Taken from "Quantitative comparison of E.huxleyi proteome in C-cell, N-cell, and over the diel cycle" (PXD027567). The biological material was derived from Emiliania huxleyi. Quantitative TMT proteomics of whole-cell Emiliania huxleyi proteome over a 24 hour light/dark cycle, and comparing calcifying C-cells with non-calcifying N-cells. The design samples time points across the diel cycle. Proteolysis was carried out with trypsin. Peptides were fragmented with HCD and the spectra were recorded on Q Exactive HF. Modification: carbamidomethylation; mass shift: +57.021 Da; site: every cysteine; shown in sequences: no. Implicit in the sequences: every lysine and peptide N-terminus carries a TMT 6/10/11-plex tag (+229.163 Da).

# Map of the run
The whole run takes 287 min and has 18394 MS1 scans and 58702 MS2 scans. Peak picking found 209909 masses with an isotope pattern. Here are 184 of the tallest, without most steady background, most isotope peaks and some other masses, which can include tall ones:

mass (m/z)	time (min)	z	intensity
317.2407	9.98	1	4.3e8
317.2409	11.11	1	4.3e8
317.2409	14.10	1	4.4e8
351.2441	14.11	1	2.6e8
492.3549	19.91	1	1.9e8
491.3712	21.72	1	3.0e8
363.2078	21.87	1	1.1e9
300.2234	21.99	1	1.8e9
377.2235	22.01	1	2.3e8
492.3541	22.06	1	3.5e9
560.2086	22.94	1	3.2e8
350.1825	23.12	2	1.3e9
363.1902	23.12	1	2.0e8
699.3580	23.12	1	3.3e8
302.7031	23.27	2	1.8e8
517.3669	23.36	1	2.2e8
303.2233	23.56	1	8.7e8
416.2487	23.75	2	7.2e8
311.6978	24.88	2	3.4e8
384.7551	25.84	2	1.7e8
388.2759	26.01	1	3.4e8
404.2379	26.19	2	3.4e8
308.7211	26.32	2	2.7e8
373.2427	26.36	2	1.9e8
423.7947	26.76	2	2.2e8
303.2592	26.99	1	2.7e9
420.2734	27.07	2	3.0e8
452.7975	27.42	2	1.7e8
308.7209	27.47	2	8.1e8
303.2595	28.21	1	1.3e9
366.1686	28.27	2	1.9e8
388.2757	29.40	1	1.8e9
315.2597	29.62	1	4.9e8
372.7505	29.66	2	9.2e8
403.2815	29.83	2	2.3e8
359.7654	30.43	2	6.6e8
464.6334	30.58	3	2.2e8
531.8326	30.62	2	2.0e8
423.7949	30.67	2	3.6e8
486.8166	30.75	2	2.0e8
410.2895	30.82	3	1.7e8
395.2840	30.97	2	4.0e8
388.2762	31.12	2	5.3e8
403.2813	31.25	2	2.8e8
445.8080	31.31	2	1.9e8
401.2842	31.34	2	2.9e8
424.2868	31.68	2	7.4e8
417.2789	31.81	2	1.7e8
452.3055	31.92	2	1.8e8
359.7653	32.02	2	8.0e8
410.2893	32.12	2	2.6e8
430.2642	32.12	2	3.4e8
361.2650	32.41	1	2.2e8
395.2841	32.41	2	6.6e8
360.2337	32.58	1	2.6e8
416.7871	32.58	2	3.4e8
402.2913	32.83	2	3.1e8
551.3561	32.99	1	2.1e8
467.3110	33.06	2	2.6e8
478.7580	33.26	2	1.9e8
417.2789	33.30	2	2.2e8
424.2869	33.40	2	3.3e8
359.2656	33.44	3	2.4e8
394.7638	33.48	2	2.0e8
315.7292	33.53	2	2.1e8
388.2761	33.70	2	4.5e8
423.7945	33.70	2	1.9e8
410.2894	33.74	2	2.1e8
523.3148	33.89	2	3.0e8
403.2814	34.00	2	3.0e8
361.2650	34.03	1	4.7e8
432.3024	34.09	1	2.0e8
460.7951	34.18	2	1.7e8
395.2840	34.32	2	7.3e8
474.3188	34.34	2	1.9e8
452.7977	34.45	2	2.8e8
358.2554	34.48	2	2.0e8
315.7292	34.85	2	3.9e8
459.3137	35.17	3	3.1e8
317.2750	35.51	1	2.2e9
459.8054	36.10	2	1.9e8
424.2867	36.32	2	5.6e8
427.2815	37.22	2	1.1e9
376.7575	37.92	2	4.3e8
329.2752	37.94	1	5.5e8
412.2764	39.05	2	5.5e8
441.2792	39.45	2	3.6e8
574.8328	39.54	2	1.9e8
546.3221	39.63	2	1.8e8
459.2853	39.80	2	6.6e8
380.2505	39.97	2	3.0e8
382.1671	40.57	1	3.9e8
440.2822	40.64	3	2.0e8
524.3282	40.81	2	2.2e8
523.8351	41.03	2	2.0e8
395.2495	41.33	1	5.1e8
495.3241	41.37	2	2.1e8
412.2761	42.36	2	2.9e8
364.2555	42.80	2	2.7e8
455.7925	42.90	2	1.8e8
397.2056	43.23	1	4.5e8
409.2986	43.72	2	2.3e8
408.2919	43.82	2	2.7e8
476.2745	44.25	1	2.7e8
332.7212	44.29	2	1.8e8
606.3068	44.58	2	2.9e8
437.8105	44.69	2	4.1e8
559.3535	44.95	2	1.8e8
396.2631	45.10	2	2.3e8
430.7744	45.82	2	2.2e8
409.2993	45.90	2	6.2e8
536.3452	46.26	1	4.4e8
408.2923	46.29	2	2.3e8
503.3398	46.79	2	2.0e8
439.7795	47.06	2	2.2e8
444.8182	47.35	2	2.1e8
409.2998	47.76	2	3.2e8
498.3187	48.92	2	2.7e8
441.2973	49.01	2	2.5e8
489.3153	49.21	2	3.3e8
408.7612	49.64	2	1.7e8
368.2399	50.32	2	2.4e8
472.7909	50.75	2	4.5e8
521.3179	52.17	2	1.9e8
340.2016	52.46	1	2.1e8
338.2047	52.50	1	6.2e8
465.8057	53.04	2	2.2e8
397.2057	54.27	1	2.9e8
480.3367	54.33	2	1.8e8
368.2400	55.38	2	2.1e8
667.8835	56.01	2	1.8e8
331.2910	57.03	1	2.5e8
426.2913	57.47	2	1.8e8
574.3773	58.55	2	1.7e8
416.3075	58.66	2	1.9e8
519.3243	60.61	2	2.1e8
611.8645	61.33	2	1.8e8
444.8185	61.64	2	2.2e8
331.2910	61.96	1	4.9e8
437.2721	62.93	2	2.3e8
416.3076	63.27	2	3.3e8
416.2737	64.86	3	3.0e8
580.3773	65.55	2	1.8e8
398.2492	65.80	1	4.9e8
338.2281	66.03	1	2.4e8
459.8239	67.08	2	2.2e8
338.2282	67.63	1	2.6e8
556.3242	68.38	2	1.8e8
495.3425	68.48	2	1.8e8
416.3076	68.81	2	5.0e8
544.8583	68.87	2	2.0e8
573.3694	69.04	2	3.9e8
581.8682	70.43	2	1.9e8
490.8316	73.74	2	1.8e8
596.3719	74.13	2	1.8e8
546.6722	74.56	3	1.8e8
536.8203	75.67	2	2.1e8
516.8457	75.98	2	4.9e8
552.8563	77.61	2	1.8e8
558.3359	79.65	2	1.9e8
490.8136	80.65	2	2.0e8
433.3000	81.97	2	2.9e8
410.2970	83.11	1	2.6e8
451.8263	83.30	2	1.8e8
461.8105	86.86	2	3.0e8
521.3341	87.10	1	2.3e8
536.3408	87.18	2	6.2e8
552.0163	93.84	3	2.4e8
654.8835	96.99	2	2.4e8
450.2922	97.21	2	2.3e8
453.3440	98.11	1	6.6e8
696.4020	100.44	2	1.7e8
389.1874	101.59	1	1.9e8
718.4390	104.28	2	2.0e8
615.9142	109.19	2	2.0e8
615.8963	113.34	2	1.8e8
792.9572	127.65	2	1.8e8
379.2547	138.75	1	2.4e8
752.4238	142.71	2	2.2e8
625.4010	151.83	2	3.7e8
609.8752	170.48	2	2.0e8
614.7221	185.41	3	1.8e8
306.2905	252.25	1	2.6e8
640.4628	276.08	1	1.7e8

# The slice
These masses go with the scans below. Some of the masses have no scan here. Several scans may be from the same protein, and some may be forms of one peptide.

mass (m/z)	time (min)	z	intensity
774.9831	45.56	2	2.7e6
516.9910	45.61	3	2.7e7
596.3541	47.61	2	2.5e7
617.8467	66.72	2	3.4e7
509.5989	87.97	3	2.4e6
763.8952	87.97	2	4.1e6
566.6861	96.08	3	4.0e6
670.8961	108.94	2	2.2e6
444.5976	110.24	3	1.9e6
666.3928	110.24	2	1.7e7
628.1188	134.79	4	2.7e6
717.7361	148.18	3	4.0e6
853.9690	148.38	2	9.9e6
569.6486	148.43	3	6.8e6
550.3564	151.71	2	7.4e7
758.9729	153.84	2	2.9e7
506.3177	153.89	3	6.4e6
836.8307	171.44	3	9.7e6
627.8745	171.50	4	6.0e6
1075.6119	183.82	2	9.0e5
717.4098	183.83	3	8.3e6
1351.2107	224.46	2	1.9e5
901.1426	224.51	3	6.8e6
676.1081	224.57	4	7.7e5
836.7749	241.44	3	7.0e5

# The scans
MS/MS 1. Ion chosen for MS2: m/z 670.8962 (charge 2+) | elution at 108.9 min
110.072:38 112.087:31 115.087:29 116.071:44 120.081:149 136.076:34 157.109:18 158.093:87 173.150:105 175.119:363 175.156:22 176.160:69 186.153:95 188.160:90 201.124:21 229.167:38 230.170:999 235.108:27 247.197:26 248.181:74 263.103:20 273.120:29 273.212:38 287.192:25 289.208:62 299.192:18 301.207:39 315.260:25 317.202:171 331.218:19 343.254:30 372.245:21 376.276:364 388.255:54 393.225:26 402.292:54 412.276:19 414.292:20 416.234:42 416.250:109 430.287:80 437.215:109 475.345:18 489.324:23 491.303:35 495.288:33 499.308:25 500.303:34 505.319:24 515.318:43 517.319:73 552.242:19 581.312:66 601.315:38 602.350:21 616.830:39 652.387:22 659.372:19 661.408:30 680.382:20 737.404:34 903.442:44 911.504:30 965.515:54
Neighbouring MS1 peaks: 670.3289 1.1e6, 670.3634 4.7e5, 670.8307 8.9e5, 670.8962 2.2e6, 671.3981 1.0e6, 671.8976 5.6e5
Peptide matches: {"SLSYGLDK": 0.99}
Peak annotations: 136.08 is imm. Y, 230.17 is whole tag, 289.21 is a1, 317.20 is b1, 376.28 is y1, 402.29 is a2, 412.28 is b2-H2O, 430.29 is b2, 489.32 is a3, 491.30 is y2, 499.31 is b3-H2O, 517.32 is b3, 652.39 is a4, 661.41 is y4, 680.38 is b4, 737.40 is b5, 911.50 is y6, 965.52 is b7

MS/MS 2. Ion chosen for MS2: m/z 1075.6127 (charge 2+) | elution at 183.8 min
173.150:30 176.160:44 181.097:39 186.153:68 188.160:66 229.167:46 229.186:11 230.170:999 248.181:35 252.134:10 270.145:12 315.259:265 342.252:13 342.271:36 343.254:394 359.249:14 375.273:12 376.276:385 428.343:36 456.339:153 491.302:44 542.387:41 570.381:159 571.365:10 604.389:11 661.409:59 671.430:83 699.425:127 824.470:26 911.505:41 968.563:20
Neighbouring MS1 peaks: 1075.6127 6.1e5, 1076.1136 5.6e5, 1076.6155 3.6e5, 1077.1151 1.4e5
Compared with scan 1, this peptide measures about 809.43 Da heavier. Recurring here: scan 1's y1, y2, y4 and y6.
Peptide matches: {"IINEPTAASLSYGLDK": 0.99}
Peak annotations: 230.17 is whole tag, 252.13 is int(PTA-H2O), 270.15 is int(PTA), 315.26 is a1, 343.25 is b1, 359.25 is y1-NH3, 376.28 is y1, 428.34 is a2, 456.34 is b2, 491.30 is y2, 542.39 is a3, 570.38 is b3, 604.39 is y3, 661.41 is y4, 671.43 is a4, 699.43 is b4, 824.47 is y5, 911.51 is y6, 968.56 is b7

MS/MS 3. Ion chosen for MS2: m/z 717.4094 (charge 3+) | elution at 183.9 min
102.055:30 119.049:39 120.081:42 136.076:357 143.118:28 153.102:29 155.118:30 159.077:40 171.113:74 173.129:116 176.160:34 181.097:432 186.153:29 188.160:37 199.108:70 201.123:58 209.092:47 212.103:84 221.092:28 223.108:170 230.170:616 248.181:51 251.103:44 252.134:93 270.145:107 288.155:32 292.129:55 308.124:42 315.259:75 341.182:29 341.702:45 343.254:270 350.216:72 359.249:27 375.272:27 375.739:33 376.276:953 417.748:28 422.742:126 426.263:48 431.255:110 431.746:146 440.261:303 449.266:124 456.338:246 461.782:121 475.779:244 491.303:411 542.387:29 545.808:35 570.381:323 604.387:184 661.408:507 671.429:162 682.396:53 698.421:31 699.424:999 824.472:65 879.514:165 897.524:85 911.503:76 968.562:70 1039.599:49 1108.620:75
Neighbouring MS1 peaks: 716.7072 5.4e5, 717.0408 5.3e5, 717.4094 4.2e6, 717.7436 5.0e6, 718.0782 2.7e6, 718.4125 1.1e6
Same neutral mass as scan 2, in a different charge state and at about the same time. Recurring here: that scan's b4, b7, y1, y2, y3, y4, y5 and y6.
Peptide matches: {"IINEPTAASLSYGLDK": 0.99}
Peak annotations: 102.06 is imm. E, 136.08 is imm. Y, 143.12 is int(GL-CO), 159.08 is int(AS), 171.11 is int(GL), 173.13 is int(SL-CO), 181.10 is int(PT-H2O), 199.11 is int(PT), 201.12 is int(SL), 221.09 is int(YG), 223.11 is int(SY-CO), 230.17 is whole tag, 251.10 is int(SY), 252.13 is int(PTA-H2O), 270.15 is int(PTA), 288.16 is int(SLS), 308.12 is int(SYG), 315.26 is a1, 341.18 is int(PTAA), 343.25 is b1, 359.25 is y1-NH3, 376.28 is y1, 456.34 is b2, 491.30 is y2, 542.39 is a3, 570.38 is b3, 604.39 is y3, 661.41 is y4, 671.43 is a4, 682.40 is b4-NH3, 699.42 is b4, 824.47 is y5, 879.51 is b6-H2O, 897.52 is b6, 911.50 is y6, 968.56 is b7, 1039.60 is b8, 1108.62 is b9-H2O

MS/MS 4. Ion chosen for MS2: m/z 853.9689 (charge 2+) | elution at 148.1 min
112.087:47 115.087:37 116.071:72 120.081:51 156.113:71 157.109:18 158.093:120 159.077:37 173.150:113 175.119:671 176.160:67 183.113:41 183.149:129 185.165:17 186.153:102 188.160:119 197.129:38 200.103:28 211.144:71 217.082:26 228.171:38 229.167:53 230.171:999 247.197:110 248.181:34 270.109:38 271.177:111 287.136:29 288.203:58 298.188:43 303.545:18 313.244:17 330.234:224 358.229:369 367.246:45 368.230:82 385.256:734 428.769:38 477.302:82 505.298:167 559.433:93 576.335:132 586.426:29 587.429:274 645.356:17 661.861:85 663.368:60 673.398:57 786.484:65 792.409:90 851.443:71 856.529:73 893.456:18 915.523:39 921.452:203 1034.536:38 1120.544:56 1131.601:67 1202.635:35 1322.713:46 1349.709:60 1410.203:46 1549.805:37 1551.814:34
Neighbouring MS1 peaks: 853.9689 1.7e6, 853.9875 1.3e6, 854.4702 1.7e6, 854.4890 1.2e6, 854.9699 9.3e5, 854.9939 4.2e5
Peptide matches: {"QFASEEISAQVLR": 0.99}
Peak annotations: 112.09 is imm. R-NH3, 120.08 is imm. F, 157.11 is y1-H2O, 158.09 is y1-NH3, 175.12 is y1, 230.17 is whole tag, 271.18 is y2-NH3, 287.14 is int(SAQ), 288.20 is y2, 330.23 is a1, 358.23 is b1, 477.30 is a2, 505.30 is b2, 576.34 is b3, 645.36 is b4-H2O, 663.37 is b4, 673.40 is y6, 786.48 is y7, 792.41 is b5, 893.46 is a6, 915.52 is y8, 921.45 is b6, 1034.54 is b7, 1131.60 is y10, 1202.64 is y11, 1349.71 is y12

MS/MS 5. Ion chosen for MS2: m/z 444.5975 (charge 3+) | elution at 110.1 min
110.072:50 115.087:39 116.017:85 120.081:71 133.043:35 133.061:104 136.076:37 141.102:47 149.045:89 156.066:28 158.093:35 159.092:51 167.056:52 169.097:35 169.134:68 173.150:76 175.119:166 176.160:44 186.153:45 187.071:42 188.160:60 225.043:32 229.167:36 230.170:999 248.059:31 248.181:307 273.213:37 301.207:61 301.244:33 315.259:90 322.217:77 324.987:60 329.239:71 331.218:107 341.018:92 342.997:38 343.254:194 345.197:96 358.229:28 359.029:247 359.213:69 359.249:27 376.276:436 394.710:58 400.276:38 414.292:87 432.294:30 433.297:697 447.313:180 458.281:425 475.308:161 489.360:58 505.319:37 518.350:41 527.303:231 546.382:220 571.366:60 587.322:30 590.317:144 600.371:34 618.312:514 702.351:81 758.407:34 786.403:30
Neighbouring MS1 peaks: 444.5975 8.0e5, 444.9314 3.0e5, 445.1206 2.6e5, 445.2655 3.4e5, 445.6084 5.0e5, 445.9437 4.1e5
Peptide matches: {"LDCPALGK": 0.99}
Peak annotations: 133.04 is imm. C(cam), 230.17 is whole tag, 315.26 is a1, 343.25 is b1, 359.25 is y1-NH3, 376.28 is y1, 433.30 is y2, 458.28 is b2, 546.38 is y3, 590.32 is a3, 618.31 is b3, 758.41 is a5, 786.40 is b5

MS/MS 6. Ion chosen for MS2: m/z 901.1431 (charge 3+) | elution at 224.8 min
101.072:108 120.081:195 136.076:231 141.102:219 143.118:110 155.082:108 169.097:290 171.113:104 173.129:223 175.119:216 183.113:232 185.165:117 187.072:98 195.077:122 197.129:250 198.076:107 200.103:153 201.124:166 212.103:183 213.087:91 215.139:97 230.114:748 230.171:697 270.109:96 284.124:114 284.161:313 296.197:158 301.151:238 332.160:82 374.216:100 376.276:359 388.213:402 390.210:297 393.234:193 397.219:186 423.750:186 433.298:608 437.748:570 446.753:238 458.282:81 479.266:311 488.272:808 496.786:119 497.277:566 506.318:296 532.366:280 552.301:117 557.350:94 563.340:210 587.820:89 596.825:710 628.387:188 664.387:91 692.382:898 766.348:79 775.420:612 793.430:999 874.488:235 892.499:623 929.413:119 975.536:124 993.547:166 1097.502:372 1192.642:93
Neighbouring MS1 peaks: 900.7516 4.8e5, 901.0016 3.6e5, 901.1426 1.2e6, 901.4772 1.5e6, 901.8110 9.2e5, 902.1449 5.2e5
Peptide matches: {"YLGETVTQAVITVPAYFNDSQR": 0.99}
Peak annotations: 101.07 is imm. Q, 120.08 is imm. F, 136.08 is imm. Y, 175.12 is y1, 230.17 is whole tag, 301.15 is int(TQA), 332.16 is int(PAY), 390.21 is y3, 393.23 is b1, 506.32 is b2, 563.34 is b3, 664.39 is a4, 692.38 is b4, 766.35 is y6, 775.42 is b5-H2O, 793.43 is b5, 874.49 is b6-H2O, 892.50 is b6, 929.41 is y7, 975.54 is b7-H2O, 993.55 is b7, 1097.50 is y9, 1192.64 is b9

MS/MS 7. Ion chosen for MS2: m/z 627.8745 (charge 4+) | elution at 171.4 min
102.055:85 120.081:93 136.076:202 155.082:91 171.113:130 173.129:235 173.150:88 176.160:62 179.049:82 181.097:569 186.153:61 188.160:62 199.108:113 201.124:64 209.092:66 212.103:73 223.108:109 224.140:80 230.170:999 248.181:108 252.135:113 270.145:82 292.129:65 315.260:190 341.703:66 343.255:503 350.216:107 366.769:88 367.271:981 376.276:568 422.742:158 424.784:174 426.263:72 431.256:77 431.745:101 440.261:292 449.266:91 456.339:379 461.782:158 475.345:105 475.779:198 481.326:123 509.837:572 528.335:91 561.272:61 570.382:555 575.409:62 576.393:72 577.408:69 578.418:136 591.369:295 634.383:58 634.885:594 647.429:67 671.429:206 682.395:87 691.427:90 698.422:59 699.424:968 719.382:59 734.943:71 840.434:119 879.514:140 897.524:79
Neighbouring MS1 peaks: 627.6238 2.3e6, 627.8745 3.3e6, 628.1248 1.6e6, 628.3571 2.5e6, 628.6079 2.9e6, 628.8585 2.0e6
Peptide matches: {"IINEPTAASLSYGLDKK via the M+1 peak": 0.99}
Peak annotations: 102.06 is imm. E, 136.08 is imm. Y, 171.11 is int(GL), 173.13 is int(SL-CO), 181.10 is int(PT-H2O), 199.11 is int(PT), 201.12 is int(SL), 230.17 is whole tag, 252.14 is int(PTA-H2O), 270.15 is int(PTA), 315.26 is a1, 343.26 is b1, 367.27 is y2 2+, 376.28 is y1, 424.78 is y3 2+, 456.34 is b2, 481.33 is y4 2+, 509.84 is y5 2+, 570.38 is b3, 591.37 is y6 2+, 634.89 is y7 2+, 671.43 is a4, 682.40 is b4-NH3, 691.43 is y8 2+, 699.42 is b4, 734.94 is y9 2+, 879.51 is b6-H2O, 897.52 is b6

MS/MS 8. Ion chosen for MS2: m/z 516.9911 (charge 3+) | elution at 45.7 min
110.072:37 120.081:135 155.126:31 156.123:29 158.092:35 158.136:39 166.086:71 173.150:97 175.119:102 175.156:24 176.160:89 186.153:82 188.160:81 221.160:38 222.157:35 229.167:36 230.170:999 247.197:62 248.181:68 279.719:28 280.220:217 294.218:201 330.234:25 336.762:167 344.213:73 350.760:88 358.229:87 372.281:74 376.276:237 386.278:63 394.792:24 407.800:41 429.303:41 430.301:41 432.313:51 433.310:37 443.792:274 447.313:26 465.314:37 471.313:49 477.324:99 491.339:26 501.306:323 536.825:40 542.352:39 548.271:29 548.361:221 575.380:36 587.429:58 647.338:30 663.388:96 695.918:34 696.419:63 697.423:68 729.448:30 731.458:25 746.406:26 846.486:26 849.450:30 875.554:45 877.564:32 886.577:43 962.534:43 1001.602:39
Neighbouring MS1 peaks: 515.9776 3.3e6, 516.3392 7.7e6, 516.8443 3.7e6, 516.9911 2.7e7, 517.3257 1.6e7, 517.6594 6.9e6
Peptide matches: {"KLADDATK": 0.99}
Peak annotations: 230.17 is whole tag, 294.22 is b1 2+, 350.76 is b2 2+, 376.28 is y1, 386.28 is b3 2+, 443.79 is b4 2+, 477.32 is y2, 501.31 is b5 2+, 536.83 is b6 2+, 548.36 is y3, 587.43 is b1, 663.39 is y4, 849.45 is y6, 886.58 is b4, 962.53 is y7, 1001.60 is b5

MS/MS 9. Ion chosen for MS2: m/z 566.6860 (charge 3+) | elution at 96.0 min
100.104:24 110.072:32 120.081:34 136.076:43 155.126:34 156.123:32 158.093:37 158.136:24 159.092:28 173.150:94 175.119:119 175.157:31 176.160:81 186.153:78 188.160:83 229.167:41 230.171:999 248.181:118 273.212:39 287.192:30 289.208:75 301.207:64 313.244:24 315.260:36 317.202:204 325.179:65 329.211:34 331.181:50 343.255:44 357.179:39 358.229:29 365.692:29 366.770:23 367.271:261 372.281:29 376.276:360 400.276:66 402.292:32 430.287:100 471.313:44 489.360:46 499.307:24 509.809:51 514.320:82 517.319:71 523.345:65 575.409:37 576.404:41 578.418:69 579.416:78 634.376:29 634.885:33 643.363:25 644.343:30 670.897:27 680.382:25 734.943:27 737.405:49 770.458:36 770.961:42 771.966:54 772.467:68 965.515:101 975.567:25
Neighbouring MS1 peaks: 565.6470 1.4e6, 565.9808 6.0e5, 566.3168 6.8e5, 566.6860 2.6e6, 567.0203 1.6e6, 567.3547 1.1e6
Against scan 1, the neutral mass is about 357.26 Da heavier. The peaks in common include scan 1's b1, b2, b3, b4, b5, b7 and y1.
Peptide matches: {"SLSYGLDKK": 0.99}
Peak annotations: 136.08 is imm. Y, 230.17 is whole tag, 289.21 is a1, 317.20 is b1, 367.27 is y2 2+, 376.28 is y1, 402.29 is a2, 430.29 is b2, 499.31 is b3-H2O, 517.32 is b3, 634.89 is y7 2+, 680.38 is b4, 737.41 is b5, 965.52 is b7

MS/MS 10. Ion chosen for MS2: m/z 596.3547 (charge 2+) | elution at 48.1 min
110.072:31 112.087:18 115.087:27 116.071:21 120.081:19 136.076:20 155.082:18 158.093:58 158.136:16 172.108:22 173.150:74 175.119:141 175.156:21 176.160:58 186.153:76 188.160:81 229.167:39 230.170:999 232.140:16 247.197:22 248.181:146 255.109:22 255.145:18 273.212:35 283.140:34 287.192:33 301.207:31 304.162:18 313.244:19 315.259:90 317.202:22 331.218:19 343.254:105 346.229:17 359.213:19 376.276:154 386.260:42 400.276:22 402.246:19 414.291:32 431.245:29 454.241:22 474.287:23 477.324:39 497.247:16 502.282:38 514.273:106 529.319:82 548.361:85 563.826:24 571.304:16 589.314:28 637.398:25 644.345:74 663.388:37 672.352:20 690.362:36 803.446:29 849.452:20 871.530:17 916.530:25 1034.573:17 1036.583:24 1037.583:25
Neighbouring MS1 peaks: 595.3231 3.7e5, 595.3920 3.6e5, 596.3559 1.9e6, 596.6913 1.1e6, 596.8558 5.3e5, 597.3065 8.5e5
Compared with scan 8, the neutral mass is about 357.26 Da lighter. Shared peaks include that scan's y1, y2, y3, y4 and y6. Shifted by that mass: that scan's b4 to 529.32 (b3 here), b5 to 644.35 (b4 here).
Peptide matches: {"LADDATK": 0.99}
Peak annotations: 230.17 is whole tag, 315.26 is a1, 343.25 is b1, 376.28 is y1, 414.29 is b2, 477.32 is y2, 529.32 is b3, 548.36 is y3, 644.35 is b4, 663.39 is y4, 849.45 is y6

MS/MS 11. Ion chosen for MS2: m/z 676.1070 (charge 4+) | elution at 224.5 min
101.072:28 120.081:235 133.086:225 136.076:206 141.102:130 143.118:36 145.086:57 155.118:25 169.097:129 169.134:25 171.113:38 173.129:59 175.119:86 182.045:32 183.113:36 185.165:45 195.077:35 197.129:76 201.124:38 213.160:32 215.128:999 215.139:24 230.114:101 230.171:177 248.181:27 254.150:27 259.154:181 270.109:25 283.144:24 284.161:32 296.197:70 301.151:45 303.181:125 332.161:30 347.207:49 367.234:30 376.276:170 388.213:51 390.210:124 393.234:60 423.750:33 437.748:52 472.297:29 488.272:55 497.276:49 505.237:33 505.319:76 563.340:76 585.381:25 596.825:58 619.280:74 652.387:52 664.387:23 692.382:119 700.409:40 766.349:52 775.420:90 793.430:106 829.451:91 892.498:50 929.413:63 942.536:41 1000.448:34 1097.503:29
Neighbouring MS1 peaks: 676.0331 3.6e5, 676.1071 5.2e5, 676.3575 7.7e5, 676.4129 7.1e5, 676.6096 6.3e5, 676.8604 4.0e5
Same neutral mass as scan 6, in a different charge state and at about the same time. Shared peaks include that scan's b4, b5, b6, y1, y3, y6, y7 and y9.
Peptide matches: {"YLGETVTQAVITVPAYFNDSQR": 0.99}
Peak annotations: 101.07 is imm. Q, 120.08 is imm. F, 136.08 is imm. Y, 175.12 is y1, 230.17 is whole tag, 301.15 is int(TQA), 303.18 is y2, 332.16 is int(PAY), 390.21 is y3, 393.23 is b1, 505.24 is y4, 563.34 is b3, 619.28 is y5, 664.39 is a4, 692.38 is b4, 766.35 is y6, 775.42 is b5-H2O, 793.43 is b5, 892.50 is b6, 929.41 is y7, 1000.45 is y8, 1097.50 is y9

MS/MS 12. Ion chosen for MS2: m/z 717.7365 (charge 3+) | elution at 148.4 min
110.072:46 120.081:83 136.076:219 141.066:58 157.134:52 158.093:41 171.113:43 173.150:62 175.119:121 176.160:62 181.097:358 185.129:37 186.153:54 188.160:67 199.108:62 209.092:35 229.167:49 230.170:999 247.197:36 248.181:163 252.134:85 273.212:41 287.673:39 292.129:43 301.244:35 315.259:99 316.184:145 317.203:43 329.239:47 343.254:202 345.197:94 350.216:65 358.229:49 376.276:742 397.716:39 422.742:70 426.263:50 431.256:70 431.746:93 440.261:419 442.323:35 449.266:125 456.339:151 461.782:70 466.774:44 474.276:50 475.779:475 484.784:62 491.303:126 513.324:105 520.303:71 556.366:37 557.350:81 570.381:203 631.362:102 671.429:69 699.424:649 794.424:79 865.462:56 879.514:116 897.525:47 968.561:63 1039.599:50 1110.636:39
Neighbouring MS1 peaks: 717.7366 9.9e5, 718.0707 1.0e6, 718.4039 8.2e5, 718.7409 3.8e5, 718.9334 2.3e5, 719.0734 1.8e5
Peptide matches: {"IINEPTAASLSYGLDK via the M+1 peak": 0.90}
Peak annotations: 136.08 is imm. Y, 230.17 is whole tag, 315.26 is a1, 343.25 is b1, 376.28 is y1, 456.34 is b2, 474.28 is y2-NH3, 491.30 is y2, 570.38 is b3, 671.43 is a4, 699.42 is b4, 879.51 is b6-H2O, 897.53 is b6, 968.56 is b7, 1039.60 is b8

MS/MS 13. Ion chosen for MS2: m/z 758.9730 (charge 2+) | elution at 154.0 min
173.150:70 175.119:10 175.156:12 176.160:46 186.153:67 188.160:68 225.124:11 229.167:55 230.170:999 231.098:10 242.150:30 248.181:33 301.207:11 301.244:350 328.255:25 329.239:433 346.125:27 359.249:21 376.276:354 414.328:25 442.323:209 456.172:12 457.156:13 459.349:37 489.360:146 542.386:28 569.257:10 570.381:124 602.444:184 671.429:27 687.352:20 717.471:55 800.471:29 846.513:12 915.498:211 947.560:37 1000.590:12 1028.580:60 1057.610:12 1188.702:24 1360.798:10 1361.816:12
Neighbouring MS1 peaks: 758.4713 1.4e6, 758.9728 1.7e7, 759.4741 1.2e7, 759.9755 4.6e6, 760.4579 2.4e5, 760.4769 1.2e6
Peptide matches: {"VLQTEDIIK": 0.99}
Peak annotations: 230.17 is whole tag, 231.10 is int(TE), 242.15 is int(LQ), 301.24 is a1, 329.24 is b1, 346.13 is int(TED), 359.25 is y1-NH3, 376.28 is y1, 414.33 is a2, 442.32 is b2, 489.36 is y2, 542.39 is a3, 570.38 is b3, 602.44 is y3, 671.43 is b4, 717.47 is y4, 800.47 is b5, 846.51 is y5, 915.50 is b6, 947.56 is y6, 1000.59 is a7, 1028.58 is b7, 1057.61 is y7-H2O, 1188.70 is y8

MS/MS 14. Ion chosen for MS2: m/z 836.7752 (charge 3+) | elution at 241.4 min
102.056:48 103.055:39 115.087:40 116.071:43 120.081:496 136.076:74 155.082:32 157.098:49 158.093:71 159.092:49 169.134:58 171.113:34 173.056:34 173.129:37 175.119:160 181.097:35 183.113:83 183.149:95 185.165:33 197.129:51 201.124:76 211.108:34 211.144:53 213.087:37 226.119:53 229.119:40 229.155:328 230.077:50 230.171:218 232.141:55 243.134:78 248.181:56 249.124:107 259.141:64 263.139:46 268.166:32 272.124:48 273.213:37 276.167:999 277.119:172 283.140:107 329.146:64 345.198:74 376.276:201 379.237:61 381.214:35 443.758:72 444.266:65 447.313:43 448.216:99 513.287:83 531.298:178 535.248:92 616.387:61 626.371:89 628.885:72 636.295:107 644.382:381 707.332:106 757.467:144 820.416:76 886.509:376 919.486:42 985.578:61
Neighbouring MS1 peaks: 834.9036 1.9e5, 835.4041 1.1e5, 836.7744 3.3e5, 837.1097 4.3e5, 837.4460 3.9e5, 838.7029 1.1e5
Peptide matches: {"DVSILEVGDGVFEVLATSGDTR": 0.99}
Peak annotations: 102.06 is imm. E, 120.08 is imm. F, 157.10 is int(VG), 158.09 is y1-NH3, 173.06 is int(GD), 173.13 is int(SI-CO), 175.12 is y1, 183.11 is int(SI-H2O), 201.12 is int(SI), 211.11 is int(EV-H2O), 229.12 is int(EV), 230.08 is int(GDG), 230.17 is whole tag, 243.13 is int(LE), 249.12 is int(FE-CO), 259.14 is y2-NH3, 272.12 is int(VGD), 276.17 is y2, 277.12 is int(FE), 329.15 is int(VGDG), 345.20 is b1, 444.27 is b2, 448.22 is y4, 513.29 is b3-H2O, 531.30 is b3, 535.25 is y5, 616.39 is a4, 626.37 is b4-H2O, 636.30 is y6, 644.38 is b4, 707.33 is y7, 757.47 is b5, 820.42 is y8, 886.51 is b6, 919.49 is y9, 985.58 is b7

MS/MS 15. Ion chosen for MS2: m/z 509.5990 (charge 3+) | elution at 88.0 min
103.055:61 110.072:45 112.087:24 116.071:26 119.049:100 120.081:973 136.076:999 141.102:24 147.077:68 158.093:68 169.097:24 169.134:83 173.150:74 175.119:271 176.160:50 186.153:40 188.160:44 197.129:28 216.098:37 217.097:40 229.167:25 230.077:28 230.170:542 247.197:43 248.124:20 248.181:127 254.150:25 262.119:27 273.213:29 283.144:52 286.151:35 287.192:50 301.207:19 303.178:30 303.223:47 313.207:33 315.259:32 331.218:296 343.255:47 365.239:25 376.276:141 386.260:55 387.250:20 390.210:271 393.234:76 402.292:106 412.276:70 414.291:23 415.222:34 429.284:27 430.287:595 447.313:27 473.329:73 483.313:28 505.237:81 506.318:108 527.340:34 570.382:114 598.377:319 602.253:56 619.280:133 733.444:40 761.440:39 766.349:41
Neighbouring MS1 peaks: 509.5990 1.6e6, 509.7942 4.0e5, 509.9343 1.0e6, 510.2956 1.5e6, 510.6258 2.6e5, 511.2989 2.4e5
Relative to scan 11, the neutral mass is about 1174.62 Da lighter. Shared peaks include that scan's y1, y2, y3, y4, y5 and y6.
Peptide matches: {"TVPAYFNDSQR": 0.99}
Peak annotations: 112.09 is imm. R-NH3, 120.08 is imm. F, 136.08 is imm. Y, 141.10 is int(PA-CO), 158.09 is y1-NH3, 169.10 is int(PA), 169.13 is int(VP-CO), 175.12 is y1, 197.13 is int(VP), 216.10 is int(SQ), 230.08 is int(ND), 230.17 is whole tag, 262.12 is int(FN), 286.15 is y2-NH3, 303.18 is y2, 303.22 is a1, 331.22 is b1, 390.21 is y3, 402.29 is a2, 412.28 is b2-H2O, 430.29 is b2, 505.24 is y4, 527.34 is b3, 570.38 is a4, 598.38 is b4, 602.25 is y5-NH3, 619.28 is y5, 733.44 is a5, 761.44 is b5, 766.35 is y6

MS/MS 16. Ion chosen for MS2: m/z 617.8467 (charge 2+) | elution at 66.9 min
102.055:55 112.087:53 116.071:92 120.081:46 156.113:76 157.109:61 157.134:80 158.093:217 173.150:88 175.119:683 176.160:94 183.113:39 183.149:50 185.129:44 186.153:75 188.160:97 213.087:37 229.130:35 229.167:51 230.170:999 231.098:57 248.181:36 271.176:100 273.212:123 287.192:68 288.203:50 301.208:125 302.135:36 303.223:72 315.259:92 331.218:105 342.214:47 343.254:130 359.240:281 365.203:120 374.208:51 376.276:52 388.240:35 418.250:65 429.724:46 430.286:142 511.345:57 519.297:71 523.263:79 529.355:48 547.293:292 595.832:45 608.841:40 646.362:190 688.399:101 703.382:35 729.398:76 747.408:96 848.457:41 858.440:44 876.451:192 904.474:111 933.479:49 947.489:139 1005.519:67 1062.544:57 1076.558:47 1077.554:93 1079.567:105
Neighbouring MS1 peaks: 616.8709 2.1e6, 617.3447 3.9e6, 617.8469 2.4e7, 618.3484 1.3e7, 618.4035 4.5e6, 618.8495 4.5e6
Peptide matches: {"TSEVTEALR": 0.99}
Peak annotations: 102.06 is imm. E, 112.09 is imm. R-NH3, 157.11 is y1-H2O, 157.13 is int(AL-CO), 158.09 is y1-NH3, 175.12 is y1, 185.13 is int(AL), 213.09 is int(TE-H2O), 230.17 is whole tag, 231.10 is int(TE), 271.18 is y2-NH3, 288.20 is y2, 302.14 is int(TEA), 303.22 is a1, 331.22 is b1, 342.21 is y3-NH3, 359.24 is y3, 418.25 is b2, 519.30 is a3, 547.29 is b3, 608.84 is p-H2O 2+, 646.36 is b4, 688.40 is y6, 729.40 is b5-H2O, 747.41 is b5, 848.46 is a6, 858.44 is b6-H2O, 876.45 is b6, 904.47 is y8, 947.49 is b7

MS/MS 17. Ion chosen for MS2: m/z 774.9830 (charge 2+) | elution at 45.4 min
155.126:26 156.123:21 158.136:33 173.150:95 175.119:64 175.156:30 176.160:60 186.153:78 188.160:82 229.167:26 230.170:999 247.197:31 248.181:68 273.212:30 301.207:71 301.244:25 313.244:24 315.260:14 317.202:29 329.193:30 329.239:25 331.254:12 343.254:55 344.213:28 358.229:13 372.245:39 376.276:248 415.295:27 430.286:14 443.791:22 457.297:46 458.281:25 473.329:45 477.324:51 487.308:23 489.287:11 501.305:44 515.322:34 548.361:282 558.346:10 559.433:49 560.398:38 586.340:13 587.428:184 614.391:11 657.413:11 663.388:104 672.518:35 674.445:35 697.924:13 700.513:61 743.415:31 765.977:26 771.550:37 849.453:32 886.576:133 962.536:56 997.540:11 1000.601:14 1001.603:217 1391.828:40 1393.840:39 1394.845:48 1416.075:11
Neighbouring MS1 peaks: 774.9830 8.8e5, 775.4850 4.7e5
Same neutral mass as scan 8, at another charge and at about the same time. Recurring here: that scan's b5, b5 2+, y1, y2, y3, y4, y6 and y7.
Peptide matches: {"KLADDATK": 0.99}
Peak annotations: 230.17 is whole tag, 376.28 is y1, 443.79 is b4 2+, 477.32 is y2, 501.31 is b5 2+, 548.36 is y3, 559.43 is a1, 587.43 is b1, 663.39 is y4, 672.52 is a2, 700.51 is b2, 765.98 is p-H2O 2+, 771.55 is b3, 849.45 is y6, 886.58 is b4, 962.54 is y7, 1001.60 is b5

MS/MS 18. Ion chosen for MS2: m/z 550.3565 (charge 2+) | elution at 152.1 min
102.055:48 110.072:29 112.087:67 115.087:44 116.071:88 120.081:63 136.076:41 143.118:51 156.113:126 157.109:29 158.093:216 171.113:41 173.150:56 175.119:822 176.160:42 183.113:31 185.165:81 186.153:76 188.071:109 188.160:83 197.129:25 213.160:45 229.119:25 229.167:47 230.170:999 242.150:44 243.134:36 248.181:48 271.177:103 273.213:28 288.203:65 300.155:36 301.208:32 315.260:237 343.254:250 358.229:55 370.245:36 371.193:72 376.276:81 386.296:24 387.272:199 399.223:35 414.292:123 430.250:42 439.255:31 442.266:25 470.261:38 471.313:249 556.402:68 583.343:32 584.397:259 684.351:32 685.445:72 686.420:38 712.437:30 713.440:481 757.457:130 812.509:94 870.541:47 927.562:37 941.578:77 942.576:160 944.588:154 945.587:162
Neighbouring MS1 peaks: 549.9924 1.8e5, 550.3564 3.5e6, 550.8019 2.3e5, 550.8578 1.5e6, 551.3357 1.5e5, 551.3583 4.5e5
Peptide matches: {"IAGLEVLR": 0.99}
Peak annotations: 102.06 is imm. E, 112.09 is imm. R-NH3, 143.12 is int(GL-CO), 157.11 is y1-H2O, 158.09 is y1-NH3, 171.11 is int(GL), 175.12 is y1, 185.17 is int(VL-CO), 213.16 is int(VL), 229.12 is int(EV), 230.17 is whole tag, 242.15 is int(AGL), 243.13 is int(LE), 271.18 is y2-NH3, 288.20 is y2, 300.16 is int(GLE), 315.26 is a1, 343.25 is b1, 370.25 is y3-NH3, 371.19 is int(AGLE), 386.30 is a2, 387.27 is y3, 399.22 is int(GLEV), 414.29 is b2, 471.31 is b3, 556.40 is a4, 584.40 is b4, 685.45 is a5, 686.42 is y6, 713.44 is b5, 757.46 is y7, 812.51 is b6

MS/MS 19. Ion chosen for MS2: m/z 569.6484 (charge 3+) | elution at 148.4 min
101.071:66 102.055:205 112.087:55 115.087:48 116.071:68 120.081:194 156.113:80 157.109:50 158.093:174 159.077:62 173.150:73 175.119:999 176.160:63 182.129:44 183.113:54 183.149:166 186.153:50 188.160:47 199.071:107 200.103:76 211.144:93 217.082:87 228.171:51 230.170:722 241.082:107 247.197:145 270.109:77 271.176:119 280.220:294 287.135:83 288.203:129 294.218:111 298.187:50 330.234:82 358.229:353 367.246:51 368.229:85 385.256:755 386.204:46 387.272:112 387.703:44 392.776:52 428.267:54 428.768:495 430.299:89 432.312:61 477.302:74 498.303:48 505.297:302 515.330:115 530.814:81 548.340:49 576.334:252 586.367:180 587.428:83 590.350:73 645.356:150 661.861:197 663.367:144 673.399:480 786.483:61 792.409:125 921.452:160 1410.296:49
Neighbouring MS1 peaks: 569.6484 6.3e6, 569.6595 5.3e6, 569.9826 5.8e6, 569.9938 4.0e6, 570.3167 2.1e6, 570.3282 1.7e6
Same neutral mass as scan 4, in a different charge state and at about the same time. Shared peaks include that scan's b3, b4, b5, b6, y1, y2, y6 and y7.
Peptide matches: {"QFASEEISAQVLR": 0.99}
Peak annotations: 101.07 is imm. Q, 102.06 is imm. E, 112.09 is imm. R-NH3, 120.08 is imm. F, 157.11 is y1-H2O, 158.09 is y1-NH3, 159.08 is int(AS), 175.12 is y1, 199.07 is int(SE-H2O), 200.10 is int(AQ), 217.08 is int(SE), 230.17 is whole tag, 271.18 is y2-NH3, 287.14 is int(SAQ), 288.20 is y2, 330.23 is a1, 358.23 is b1, 386.20 is int(SAQV), 387.27 is y3, 477.30 is a2, 498.30 is y4-NH3, 505.30 is b2, 515.33 is y4, 548.34 is a3, 576.33 is b3, 586.37 is y5, 645.36 is b4-H2O, 663.37 is b4, 673.40 is y6, 786.48 is y7, 792.41 is b5, 921.45 is b6

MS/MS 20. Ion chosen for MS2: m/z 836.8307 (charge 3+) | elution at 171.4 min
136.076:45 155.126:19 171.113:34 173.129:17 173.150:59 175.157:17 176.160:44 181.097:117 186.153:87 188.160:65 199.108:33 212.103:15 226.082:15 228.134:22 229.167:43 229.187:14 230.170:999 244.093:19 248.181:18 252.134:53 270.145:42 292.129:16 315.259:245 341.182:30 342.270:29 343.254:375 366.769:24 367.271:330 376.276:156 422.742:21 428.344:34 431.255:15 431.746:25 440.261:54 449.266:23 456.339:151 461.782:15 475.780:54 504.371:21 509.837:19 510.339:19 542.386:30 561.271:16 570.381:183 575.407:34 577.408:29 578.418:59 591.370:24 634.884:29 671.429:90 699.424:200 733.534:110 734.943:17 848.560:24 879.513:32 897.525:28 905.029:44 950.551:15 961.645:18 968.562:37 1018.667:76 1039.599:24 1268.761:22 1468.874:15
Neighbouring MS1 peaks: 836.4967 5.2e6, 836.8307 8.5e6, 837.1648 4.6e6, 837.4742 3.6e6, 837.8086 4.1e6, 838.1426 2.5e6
Peptide matches: {"IINEPTAASLSYGLDKK via the M+1 peak": 0.99}
Peak annotations: 136.08 is imm. Y, 171.11 is int(GL), 181.10 is int(PT-H2O), 199.11 is int(PT), 226.08 is int(NE-H2O), 228.13 is int(IN), 230.17 is whole tag, 244.09 is int(NE), 252.13 is int(PTA-H2O), 270.15 is int(PTA), 315.26 is a1, 341.18 is int(PTAA), 343.25 is b1, 367.27 is y2 2+, 376.28 is y1, 428.34 is a2, 456.34 is b2, 509.84 is y5 2+, 510.34 is y5 2+ M+1, 542.39 is a3, 570.38 is b3, 591.37 is y6 2+, 634.88 is y7 2+, 671.43 is a4, 699.42 is b4, 733.53 is y2, 734.94 is y9 2+, 848.56 is y3, 879.51 is b6-H2O, 897.53 is b6, 905.03 is y13 2+, 950.55 is b7-H2O, 961.65 is y4, 968.56 is b7, 1018.67 is y5, 1039.60 is b8, 1268.76 is y7, 1468.87 is y9

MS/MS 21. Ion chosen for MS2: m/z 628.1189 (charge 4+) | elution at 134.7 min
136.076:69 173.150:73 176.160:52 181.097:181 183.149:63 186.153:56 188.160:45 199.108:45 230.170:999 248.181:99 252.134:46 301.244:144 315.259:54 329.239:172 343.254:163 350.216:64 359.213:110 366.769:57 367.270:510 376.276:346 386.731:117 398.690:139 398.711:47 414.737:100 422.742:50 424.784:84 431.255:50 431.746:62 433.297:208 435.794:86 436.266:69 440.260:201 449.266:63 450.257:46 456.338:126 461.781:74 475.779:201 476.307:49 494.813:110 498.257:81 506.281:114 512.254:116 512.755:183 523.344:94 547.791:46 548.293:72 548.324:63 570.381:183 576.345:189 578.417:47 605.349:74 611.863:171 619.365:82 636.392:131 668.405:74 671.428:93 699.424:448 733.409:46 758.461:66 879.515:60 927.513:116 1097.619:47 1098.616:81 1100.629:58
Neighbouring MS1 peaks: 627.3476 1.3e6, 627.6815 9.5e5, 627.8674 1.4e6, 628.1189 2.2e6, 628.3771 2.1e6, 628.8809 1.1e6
Peptide matches: {"IINEPTAAALAYGM[Oxidation]DKK": 0.70}
Peak annotations: 136.08 is imm. Y, 230.17 is whole tag, 315.26 is a1, 343.25 is b1, 367.27 is y2 2+, 376.28 is y1, 424.78 is y3 2+, 456.34 is b2, 570.38 is b3, 671.43 is a4, 699.42 is b4, 879.52 is b6-H2O

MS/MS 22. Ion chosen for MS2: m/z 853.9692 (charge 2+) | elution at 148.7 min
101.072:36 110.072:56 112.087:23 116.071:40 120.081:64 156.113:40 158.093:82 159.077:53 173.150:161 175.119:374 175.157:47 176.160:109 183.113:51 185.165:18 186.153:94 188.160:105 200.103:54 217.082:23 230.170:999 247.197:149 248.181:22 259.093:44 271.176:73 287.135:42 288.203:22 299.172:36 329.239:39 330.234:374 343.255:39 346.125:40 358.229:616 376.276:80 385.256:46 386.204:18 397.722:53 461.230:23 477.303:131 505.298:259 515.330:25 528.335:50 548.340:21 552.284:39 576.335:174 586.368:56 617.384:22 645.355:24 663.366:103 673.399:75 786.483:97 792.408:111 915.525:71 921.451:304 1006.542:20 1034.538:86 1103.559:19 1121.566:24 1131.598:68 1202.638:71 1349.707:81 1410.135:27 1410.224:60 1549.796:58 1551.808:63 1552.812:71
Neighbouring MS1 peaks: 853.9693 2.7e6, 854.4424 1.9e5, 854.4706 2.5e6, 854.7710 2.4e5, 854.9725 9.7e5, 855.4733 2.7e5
The same neutral mass as scan 19, at another charge and at about the same time. Recurring here: that scan's b5, b6, y1, y2, y4, y5, y6 and y7.
Peptide matches: {"QFASEEISAQVLR": 0.99}
Peak annotations: 101.07 is imm. Q, 112.09 is imm. R-NH3, 120.08 is imm. F, 158.09 is y1-NH3, 159.08 is int(AS), 175.12 is y1, 200.10 is int(AQ), 217.08 is int(SE), 230.17 is whole tag, 259.09 is int(EE), 271.18 is y2-NH3, 287.14 is int(SAQ), 288.20 is y2, 299.17 is int(AQV), 330.23 is a1, 346.13 is int(SEE), 358.23 is b1, 386.20 is int(SAQV), 477.30 is a2, 505.30 is b2, 515.33 is y4, 548.34 is a3, 576.34 is b3, 586.37 is y5, 645.36 is b4-H2O, 663.37 is b4, 673.40 is y6, 786.48 is y7, 792.41 is b5, 915.53 is y8, 921.45 is b6, 1006.54 is a7, 1034.54 is b7, 1103.56 is b8-H2O, 1121.57 is b8, 1131.60 is y10, 1202.64 is y11, 1349.71 is y12

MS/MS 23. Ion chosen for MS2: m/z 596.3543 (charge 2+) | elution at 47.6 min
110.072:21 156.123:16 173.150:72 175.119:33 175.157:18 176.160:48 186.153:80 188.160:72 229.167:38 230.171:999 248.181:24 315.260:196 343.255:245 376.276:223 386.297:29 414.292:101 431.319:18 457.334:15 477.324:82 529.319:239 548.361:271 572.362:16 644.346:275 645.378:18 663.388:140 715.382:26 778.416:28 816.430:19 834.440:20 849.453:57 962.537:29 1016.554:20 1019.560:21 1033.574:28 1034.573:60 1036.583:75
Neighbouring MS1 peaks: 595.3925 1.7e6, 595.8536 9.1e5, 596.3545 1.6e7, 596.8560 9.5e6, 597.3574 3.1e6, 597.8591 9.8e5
Same precursor as scan 10. The peaks in common include that scan's b2, b3, b4, y1, y2, y3, y4 and y6.
Peptide matches: {"LADDATK": 0.99}
Peak annotations: 230.17 is whole tag, 315.26 is a1, 343.26 is b1, 376.28 is y1, 386.30 is a2, 414.29 is b2, 477.32 is y2, 529.32 is b3, 548.36 is y3, 644.35 is b4, 645.38 is y4-H2O, 663.39 is y4, 715.38 is b5, 778.42 is y5, 816.43 is b6, 849.45 is y6

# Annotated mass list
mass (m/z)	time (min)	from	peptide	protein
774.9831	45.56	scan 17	KLADDATK	dnaK
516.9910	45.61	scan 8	KLADDATK	dnaK
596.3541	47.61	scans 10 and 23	LADDATK	dnaK
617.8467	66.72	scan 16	TSEVTEALR	dnaK
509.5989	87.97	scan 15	TVPAYFNDSQR	dnaK
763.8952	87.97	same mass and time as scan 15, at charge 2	TVPAYFNDSQR	dnaK
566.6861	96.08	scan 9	SLSYGLDKK	dnaK
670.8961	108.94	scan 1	SLSYGLDK	dnaK
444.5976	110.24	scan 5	LDCPALGK	dnaK
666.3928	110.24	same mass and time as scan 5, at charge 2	LDCPALGK	dnaK
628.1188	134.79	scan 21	IINEPTAAALAYGM[Oxidation]DKK (uncertain)	Heat shock protein 70 (A0A7S3TFW8), if the peptide is right
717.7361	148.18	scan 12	IINEPTAASLSYGLDK via the M+1 peak	dnaK
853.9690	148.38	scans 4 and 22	QFASEEISAQVLR	dnaK
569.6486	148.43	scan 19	QFASEEISAQVLR	dnaK
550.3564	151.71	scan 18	IAGLEVLR	dnaK
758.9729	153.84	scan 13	VLQTEDIIK	dnaK
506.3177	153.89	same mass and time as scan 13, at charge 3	VLQTEDIIK	dnaK
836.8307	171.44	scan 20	IINEPTAASLSYGLDKK via the M+1 peak	dnaK
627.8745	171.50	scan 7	IINEPTAASLSYGLDKK via the M+1 peak	dnaK
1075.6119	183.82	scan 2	IINEPTAASLSYGLDK	dnaK
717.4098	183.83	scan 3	IINEPTAASLSYGLDK	dnaK
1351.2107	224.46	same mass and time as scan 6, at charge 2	YLGETVTQAVITVPAYFNDSQR	dnaK
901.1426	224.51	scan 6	YLGETVTQAVITVPAYFNDSQR	dnaK
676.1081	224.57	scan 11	YLGETVTQAVITVPAYFNDSQR	dnaK
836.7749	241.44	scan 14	DVSILEVGDGVFEVLATSGDTR	dnaK

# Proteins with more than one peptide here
- Scans 1, 2, 3, 4, 5, 6, 7, 8, 9, 10, 11, 12, 13, 14, 15, 16, 17, 18, 19, 20, 22 and 23: 14 peptides of Chaperone protein dnaK (dnaK, Q4G366). These scans cover residues 77-85, 91-150, 159-183 and 199-220 of its 623 residues.